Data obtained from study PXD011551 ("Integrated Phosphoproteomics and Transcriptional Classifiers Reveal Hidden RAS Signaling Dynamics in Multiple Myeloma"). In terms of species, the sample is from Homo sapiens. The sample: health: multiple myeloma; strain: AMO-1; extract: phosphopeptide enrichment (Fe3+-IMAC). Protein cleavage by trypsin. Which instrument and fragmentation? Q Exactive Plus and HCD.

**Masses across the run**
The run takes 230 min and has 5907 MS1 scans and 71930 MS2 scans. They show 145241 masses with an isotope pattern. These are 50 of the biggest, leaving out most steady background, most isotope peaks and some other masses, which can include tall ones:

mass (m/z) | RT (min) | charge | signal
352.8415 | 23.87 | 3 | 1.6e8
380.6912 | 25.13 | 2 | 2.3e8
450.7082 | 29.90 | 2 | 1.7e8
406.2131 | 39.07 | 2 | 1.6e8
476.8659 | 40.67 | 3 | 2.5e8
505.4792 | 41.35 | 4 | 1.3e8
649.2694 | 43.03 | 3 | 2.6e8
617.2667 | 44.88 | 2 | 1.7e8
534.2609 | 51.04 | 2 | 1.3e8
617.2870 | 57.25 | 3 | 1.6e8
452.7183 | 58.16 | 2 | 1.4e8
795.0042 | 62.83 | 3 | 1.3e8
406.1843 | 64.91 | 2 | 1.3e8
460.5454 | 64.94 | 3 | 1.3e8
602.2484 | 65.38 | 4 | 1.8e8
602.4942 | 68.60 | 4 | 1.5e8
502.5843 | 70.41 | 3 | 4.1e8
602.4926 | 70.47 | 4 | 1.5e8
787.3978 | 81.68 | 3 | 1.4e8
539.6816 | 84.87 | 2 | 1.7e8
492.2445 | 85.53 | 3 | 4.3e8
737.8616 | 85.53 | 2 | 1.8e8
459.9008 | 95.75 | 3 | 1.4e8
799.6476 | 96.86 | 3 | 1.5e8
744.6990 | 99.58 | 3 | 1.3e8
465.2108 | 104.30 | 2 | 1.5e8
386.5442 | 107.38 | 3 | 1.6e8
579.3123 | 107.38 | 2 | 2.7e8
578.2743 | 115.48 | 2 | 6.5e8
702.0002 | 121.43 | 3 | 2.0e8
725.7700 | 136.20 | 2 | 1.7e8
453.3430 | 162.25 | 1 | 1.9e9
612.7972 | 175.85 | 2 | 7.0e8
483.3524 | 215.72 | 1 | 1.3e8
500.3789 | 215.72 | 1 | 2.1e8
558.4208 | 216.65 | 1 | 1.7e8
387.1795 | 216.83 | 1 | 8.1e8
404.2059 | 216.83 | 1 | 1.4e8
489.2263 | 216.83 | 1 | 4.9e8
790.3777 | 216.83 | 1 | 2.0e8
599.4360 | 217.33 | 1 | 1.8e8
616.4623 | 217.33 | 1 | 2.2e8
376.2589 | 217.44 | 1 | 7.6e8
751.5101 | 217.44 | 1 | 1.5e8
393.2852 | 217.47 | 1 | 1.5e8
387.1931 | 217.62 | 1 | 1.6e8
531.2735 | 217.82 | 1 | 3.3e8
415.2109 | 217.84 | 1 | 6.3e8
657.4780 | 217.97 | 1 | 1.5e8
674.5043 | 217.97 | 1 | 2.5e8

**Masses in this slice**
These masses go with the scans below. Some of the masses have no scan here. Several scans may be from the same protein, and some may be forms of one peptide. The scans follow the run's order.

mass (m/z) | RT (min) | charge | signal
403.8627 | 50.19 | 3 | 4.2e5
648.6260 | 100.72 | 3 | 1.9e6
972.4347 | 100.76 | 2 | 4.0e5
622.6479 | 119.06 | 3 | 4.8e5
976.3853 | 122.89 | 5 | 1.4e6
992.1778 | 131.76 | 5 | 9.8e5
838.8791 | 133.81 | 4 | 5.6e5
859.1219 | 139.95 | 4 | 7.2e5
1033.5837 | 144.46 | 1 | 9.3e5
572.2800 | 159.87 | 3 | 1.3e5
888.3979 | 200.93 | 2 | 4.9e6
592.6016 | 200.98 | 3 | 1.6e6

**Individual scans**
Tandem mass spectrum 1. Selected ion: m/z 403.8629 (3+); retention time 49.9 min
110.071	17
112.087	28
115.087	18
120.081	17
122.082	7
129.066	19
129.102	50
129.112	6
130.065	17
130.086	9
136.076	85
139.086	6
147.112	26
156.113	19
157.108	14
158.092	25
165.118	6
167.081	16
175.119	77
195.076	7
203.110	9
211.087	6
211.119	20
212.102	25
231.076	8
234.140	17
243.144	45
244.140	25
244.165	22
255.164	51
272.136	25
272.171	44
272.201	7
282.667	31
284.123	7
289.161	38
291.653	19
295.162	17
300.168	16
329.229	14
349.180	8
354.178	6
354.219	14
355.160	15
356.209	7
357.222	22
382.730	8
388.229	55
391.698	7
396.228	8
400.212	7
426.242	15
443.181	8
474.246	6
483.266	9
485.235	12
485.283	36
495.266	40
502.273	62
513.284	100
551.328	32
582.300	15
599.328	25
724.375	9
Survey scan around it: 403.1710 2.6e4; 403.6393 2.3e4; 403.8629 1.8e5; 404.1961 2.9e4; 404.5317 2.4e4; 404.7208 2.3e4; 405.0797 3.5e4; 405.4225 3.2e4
Candidate sequences:
  RSISS(+79.97)PNVNR: 0.55
  RSIS(+79.97)SPNVNR: 0.45
Ions assigned for the first candidate:
112.087: immonium R-NH3
129.112: a1
157.108: y1-H2O
158.092: y1-NH3
175.119: y1
244.140: b2
272.136: y2-NH3
289.161: y2
291.653: y5-NH3^2
300.168: y5^2
329.229: a3
357.222: b3
388.229: y3
426.242: b4-H2O
502.273: y4
513.284: b5-H3PO4
582.300: y5-NH3
599.328: y5
724.375: b7-H3PO4

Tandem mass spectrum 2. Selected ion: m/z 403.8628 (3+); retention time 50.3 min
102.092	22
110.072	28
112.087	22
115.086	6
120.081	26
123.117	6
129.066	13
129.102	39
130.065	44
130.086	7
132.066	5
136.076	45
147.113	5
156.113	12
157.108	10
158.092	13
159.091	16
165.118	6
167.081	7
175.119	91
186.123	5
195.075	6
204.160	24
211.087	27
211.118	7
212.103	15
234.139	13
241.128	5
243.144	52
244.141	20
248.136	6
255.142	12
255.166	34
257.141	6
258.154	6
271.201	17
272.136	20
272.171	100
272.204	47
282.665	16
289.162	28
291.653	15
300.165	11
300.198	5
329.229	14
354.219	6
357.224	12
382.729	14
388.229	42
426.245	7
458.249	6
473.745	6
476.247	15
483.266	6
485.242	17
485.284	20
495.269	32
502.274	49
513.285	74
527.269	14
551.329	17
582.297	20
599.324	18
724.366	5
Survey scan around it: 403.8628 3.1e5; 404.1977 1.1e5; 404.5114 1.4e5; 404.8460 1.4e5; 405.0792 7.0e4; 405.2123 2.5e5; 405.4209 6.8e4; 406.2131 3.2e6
Candidate sequences:
  RSIS(+79.97)SPNVNR: 0.55
  RSISS(+79.97)PNVNR: 0.40
Ions assigned for the first candidate:
112.087: immonium R-NH3
157.108: y1-H2O
158.092: y1-NH3
175.119: y1
244.141: b2
257.141: b5-H3PO4^2
272.136: y2-NH3
289.162: y2
291.653: y5-NH3^2
300.165: y5^2
329.229: a3
357.224: b3
388.229: y3
426.245: b4-H3PO4
485.242: y4-NH3
502.274: y4
513.285: b5-H3PO4
582.297: y5-NH3
599.324: y5
724.366: b7-H3PO4

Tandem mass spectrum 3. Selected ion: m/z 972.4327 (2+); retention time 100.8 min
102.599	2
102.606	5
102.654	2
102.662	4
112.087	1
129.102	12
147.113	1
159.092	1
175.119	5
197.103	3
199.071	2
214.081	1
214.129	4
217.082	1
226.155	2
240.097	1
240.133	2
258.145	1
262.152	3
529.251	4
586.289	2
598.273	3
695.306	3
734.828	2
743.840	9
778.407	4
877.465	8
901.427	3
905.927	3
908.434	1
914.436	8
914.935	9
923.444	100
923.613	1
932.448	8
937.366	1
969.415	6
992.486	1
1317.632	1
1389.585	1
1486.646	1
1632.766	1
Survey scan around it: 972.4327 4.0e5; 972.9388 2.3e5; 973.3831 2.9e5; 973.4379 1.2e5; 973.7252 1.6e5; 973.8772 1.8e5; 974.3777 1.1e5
Candidate sequences:
  GRWES(+79.97)QQDVSQTTVSR: 0.99
Ions assigned:
112.087: immonium R-NH3
159.092: immonium W
175.119: y1
197.103: b2-NH3
214.129: b2
262.152: y2
529.251: b4
598.273: b5-H3PO4
778.407: y7
877.465: y8
923.444: p-H3PO4^2
969.415: b8-H3PO4
992.486: y9
1317.632: y12-H3PO4
1632.766: y14-H3PO4

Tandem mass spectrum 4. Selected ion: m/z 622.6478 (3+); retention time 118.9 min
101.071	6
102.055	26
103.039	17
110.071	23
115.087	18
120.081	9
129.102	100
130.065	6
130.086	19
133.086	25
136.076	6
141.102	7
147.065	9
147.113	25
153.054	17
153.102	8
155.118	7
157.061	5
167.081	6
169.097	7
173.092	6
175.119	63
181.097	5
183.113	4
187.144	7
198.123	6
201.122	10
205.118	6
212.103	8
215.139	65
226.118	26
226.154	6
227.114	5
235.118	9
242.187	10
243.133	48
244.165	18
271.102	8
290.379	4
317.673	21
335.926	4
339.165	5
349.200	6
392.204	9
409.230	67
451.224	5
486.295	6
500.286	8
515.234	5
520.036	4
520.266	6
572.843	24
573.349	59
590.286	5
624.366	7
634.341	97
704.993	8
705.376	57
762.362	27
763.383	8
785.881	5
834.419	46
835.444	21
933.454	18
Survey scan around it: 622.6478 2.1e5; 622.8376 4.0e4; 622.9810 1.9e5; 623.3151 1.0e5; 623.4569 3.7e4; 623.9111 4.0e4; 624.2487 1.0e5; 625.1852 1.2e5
Candidate sequences:
  LELKAS(+79.97)PNVEAPQPHR: 0.99
Ions assigned:
101.071: immonium Q
102.055: immonium E
110.071: immonium H
141.102: int(AP-CO)
169.097: int(AP)
175.119: y1
198.123: int(PQ-CO)
205.118: y3^2
212.103: int(PN)
215.139: a2
226.118: int(PQ)
235.118: int(PH)
242.187: int(LK)
243.133: b2
317.673: y5^2
392.204: y3-NH3
409.230: y3
520.266: y4-NH3
624.366: b6-H3PO4
634.341: y5
705.376: y6
834.419: y7

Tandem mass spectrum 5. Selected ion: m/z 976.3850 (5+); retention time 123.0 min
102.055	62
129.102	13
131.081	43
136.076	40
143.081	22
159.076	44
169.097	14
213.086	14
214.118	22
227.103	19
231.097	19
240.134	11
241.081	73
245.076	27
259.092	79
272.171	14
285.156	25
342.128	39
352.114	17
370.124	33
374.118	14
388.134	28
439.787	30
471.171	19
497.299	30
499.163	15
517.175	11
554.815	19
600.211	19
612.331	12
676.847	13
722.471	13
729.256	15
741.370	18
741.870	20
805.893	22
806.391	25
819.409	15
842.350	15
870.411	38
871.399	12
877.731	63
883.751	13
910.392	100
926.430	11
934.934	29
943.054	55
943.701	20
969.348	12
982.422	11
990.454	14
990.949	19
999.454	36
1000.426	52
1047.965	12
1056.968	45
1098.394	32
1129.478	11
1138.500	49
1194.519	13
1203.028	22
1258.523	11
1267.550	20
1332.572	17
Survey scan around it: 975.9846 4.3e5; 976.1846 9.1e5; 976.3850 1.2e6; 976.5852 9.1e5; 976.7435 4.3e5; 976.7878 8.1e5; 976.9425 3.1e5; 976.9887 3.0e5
Candidate sequences:
  SAAGS(+79.97)EKEEEPEDEEEEEEEEEYDEEEEEEDDDRPPKKPR with an M+2 precursor: 0.90
Ions assigned:
102.055: immonium E
131.081: a2
136.076: immonium Y
143.081: int(AA)
159.076: b2
227.103: int(EP)
231.097: int(EE-CO)
241.081: int(EE-H2O)
245.076: int(ED)
259.092: int(EE)
272.171: y2
342.128: int(PED)
370.124: int(EEE-H2O)
374.118: int(EDE)
388.134: int(EEE)
439.787: y7^2
471.171: int(EPED)
497.299: y8^2
517.175: int(EEEE)
554.815: y9^2
600.211: int(PEDEE)
612.331: y10^2
676.847: y11^2
722.471: y6
729.256: int(PEDEEE)
741.370: y12^2
741.870: y12^2+i
805.893: y13^2
806.391: y13^2+i
870.411: y14^2
934.934: y15^2
969.348: b9
990.454: y16-H2O^2
990.949: y16-NH3^2
999.454: y16^2
1000.426: b10-H3PO4
1047.965: y17-H2O^2
1056.968: y17^2
1098.394: b10
1138.500: y18^2
1203.028: y19^2
1267.550: y20^2

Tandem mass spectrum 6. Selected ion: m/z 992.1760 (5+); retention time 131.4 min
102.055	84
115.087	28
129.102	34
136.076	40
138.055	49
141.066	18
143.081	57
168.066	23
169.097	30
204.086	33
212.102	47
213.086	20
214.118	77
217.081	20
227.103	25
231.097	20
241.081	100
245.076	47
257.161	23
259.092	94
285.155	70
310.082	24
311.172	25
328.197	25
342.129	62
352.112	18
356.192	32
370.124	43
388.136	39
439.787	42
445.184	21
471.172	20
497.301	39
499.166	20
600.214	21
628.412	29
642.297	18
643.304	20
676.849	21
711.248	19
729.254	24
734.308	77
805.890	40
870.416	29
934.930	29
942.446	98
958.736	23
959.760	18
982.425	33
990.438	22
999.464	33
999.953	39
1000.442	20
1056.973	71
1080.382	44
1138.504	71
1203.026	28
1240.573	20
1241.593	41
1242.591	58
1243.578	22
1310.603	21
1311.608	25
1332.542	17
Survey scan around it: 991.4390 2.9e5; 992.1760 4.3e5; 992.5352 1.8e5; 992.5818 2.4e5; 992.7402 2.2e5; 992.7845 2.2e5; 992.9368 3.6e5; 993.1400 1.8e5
Candidate sequences:
  S(+79.97)AAGS(+79.97)EKEEEPEDEEEEEEEEEYDEEEEEEDDDRPPKKPR with an M+1 precursor: 0.90
Ions assigned:
102.055: immonium E
136.076: immonium Y
141.066: b2-H3PO4
212.102: b3-H3PO4
310.082: b3
342.129: int(PED)
370.124: int(EEE-H2O)
388.136: int(EEE)
439.787: y7^2
471.172: int(EPED)
497.301: y8^2
600.214: int(PEDEE)
676.849: y11^2
729.254: int(PEDEEE)
805.890: y13^2
870.416: y14^2
934.930: y15^2
990.438: y16-H2O^2
999.464: y16^2
1056.973: y17^2
1080.382: b10-H3PO4
1138.504: y18^2
1203.026: y19^2

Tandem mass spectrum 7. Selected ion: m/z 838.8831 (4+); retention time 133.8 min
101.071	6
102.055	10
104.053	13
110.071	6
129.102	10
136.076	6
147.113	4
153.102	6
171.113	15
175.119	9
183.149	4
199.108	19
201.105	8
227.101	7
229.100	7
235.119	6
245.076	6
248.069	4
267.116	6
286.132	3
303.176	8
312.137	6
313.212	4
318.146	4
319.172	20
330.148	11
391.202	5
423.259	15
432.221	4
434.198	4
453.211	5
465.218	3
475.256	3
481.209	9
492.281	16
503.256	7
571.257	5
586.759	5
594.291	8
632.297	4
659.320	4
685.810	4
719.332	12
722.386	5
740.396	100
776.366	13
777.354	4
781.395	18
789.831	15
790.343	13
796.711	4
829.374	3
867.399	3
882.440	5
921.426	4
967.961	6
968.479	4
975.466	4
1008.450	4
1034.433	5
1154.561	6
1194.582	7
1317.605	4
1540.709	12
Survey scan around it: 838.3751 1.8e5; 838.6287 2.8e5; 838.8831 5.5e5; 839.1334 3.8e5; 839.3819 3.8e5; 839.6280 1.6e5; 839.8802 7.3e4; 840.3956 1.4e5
Candidate sequences:
  TPMYGSQTPLQDGSRT(+79.97)PHYGSQTPLHDGSR with an M+1 precursor: 0.50
  TPMYGSQTPLQDGS(+79.97)RTPHYGSQTPLHDGSR with an M+1 precursor: 0.35
  none of these: 0.15
Ions assigned for the first candidate:
101.071: immonium Q
104.053: immonium M
110.071: immonium H
136.076: immonium Y
171.113: a2
175.119: y1
199.108: b2
286.132: y5^2
312.137: b3-H2O
319.172: y3
330.148: b3
391.202: y7^2
434.198: y4
571.257: y5
659.320: y12^2
719.332: y13-NH3^2
776.366: y14^2
781.395: y7
829.374: y22^3
882.440: y8
967.961: y18-H3PO4^2
1154.561: y11
1194.582: y22-H3PO4^2
1317.605: y12

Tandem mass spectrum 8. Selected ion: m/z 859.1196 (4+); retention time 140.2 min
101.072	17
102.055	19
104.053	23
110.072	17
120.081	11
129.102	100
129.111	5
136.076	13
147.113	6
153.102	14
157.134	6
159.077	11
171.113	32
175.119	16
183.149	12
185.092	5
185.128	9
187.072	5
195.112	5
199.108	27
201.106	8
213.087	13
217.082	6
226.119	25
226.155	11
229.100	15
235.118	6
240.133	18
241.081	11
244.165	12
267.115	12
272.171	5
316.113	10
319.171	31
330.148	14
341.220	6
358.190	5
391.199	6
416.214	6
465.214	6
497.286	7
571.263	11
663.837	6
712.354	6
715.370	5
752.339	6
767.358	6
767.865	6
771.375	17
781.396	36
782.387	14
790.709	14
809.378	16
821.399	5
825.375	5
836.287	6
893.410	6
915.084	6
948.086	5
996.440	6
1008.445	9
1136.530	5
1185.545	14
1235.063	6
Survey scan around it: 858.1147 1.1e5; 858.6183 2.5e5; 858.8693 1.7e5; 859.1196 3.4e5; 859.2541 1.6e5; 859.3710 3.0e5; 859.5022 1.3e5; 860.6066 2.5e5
Candidate sequences:
  TPMYGSQT(+79.97)PLQDGSRTPHYGSQT(+79.97)PLHDGSR with an M+2 precursor: 0.20
  TPMYGSQT(+79.97)PLQDGSRTPHYGS(+79.97)QTPLHDGSR with an M+2 precursor: 0.10
  TPMYGSQTPLQDGSRT(+79.97)PHYGSQT(+79.97)PLHDGSR with an M+2 precursor: 0.10
  TPMYGS(+79.97)QTPLQDGSRTPHYGSQT(+79.97)PLHDGSR with an M+2 precursor: 0.05
  none of these: 0.55
Ions assigned for the first candidate:
101.072: immonium Q
104.053: immonium M
110.072: immonium H
136.076: immonium Y
171.113: a2
175.119: y1
199.108: b2
319.171: y3
330.148: b3
391.199: y7^2
571.263: y5
752.339: b20^3
767.358: y14-H3PO4^2
767.865: y14-H3PO4^2+i
781.396: y7
1008.445: y18-NH3^2
1136.530: y11-H3PO4
1235.063: y22-NH3^2

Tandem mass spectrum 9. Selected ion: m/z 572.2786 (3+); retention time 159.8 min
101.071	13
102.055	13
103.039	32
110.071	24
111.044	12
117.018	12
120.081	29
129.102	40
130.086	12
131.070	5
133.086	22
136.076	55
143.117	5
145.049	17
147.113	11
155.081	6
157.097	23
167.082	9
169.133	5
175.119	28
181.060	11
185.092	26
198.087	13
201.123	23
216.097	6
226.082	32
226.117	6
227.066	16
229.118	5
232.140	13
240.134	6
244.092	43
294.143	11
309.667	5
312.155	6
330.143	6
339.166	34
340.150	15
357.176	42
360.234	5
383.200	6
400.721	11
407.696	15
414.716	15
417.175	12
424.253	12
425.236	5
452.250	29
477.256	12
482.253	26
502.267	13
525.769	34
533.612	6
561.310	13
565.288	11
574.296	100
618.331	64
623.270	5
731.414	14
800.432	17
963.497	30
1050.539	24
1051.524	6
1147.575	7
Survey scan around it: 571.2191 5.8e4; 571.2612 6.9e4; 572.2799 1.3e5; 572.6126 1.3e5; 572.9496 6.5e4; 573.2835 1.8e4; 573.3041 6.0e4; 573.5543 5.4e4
Candidate sequences:
  QDLIPSYS(+79.97)LGSNKGR: 0.99
Ions assigned:
101.071: a1
136.076: immonium Y
157.097: int(PS-CO)
167.082: int(PS-H2O)
175.119: y1
185.092: int(PS)
201.123: int(DL-CO)
216.097: a2
226.082: b2-H2O
227.066: b2-NH3
229.118: int(DL)
232.140: y2
244.092: b2
309.667: y6^2
339.166: b3-H2O
340.150: b3-NH3
357.176: b3
360.234: y3
400.721: y8-H3PO4^2
452.250: b4-H2O
482.253: y9-H3PO4^2
525.769: y10-H3PO4^2
561.310: y5
574.296: y11-H3PO4^2
618.331: y6
731.414: y7
800.432: y8-H3PO4
963.497: y9-H3PO4
1050.539: y10-H3PO4
1147.575: y11-H3PO4

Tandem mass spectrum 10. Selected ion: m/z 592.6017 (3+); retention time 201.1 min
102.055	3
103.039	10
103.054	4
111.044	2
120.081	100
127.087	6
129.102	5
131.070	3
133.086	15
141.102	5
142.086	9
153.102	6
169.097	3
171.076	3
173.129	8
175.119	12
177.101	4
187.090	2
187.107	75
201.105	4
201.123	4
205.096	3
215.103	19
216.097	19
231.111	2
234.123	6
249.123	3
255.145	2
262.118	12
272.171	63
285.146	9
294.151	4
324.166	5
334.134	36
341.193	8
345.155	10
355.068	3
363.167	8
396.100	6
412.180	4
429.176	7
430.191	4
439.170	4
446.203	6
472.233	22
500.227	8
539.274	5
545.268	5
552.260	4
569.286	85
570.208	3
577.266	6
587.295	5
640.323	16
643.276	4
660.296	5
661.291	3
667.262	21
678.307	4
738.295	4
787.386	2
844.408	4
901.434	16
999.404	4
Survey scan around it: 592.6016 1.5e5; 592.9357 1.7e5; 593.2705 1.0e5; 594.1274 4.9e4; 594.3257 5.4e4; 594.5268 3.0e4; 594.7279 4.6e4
Candidate sequences:
  DVTNFTVGGFAPMS(+79.97)PR: 0.99
Ions assigned:
120.081: immonium F
141.102: int(AP-CO)
169.097: int(AP)
173.129: int(VT-CO)
175.119: y1
177.101: int(GF-CO)
187.107: a2
201.123: int(VT)
205.096: int(GF)
215.103: b2
216.097: int(TN)
231.111: int(FT-H2O)
234.123: int(NF-CO)
249.123: int(FT)
255.145: y2-NH3
262.118: int(NF)
272.171: y2
285.146: y5-H3PO4^2
334.134: y5^2
341.193: y3-H3PO4
345.155: int(TNF-H2O)
363.167: int(TNF)
396.100: int(PMS(+79.97))
412.180: b4-H2O
430.191: b4
439.170: y3
472.233: y4-H3PO4
569.286: y5-H3PO4
570.208: y4
577.266: b5
640.323: y6-H3PO4
660.296: b6-H2O
667.262: y5
678.307: b6
738.295: y6
787.386: y7-H3PO4
844.408: y8-H3PO4
901.434: y9-H3PO4
999.404: y9

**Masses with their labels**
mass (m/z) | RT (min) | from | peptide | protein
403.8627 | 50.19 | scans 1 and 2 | RSIS(+79.97)SPNVNR (site uncertain) | KIF13B
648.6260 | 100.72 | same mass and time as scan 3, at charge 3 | GRWES(+79.97)QQDVSQTTVSR | KIF13B
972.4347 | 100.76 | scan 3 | GRWES(+79.97)QQDVSQTTVSR | KIF13B
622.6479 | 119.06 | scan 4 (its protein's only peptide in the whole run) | LELKAS(+79.97)PNVEAPQPHR | LRBA (rests on one peptide)
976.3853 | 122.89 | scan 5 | SAAGS(+79.97)EKEEEPEDEEEEEEEEEYDEEEEEEDDDRPPKKPR with an M+2 precursor | SUPT5H
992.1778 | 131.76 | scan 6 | S(+79.97)AAGS(+79.97)EKEEEPEDEEEEEEEEEYDEEEEEEDDDRPPKKPR with an M+1 precursor | SUPT5H
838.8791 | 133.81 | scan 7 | TPMYGSQTPLQDGSRT(+79.97)PHYGSQTPLHDGSR with an M+1 precursor (site uncertain) | SUPT5H
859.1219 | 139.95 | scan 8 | TPMYGSQT(+79.97)PLQDGSRTPHYGSQT(+79.97)PLHDGSR with an M+2 precursor (only a guess) | SUPT5H, if the peptide is right
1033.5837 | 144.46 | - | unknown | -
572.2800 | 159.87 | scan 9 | QDLIPSYS(+79.97)LGSNKGR | KIF13B
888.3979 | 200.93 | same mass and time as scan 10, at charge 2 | DVTNFTVGGFAPMS(+79.97)PR | SUPT5H
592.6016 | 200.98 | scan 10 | DVTNFTVGGFAPMS(+79.97)PR | SUPT5H

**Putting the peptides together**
- Scans 1, 2, 3 and 9: 3 peptides of Kinesin-like protein KIF13B (KIF13B, Q9NQT8). These scans cover residues 1378-1387 and 1393-1421 of its 1826 residues.
- Scans 5, 6, 7 and 10: 3 peptides of Transcription elongation factor SPT5 (SUPT5H, O00267). These scans cover residues 32-71, 653-668 and 784-813 of its 1087 residues. Scan 8 may belong here too.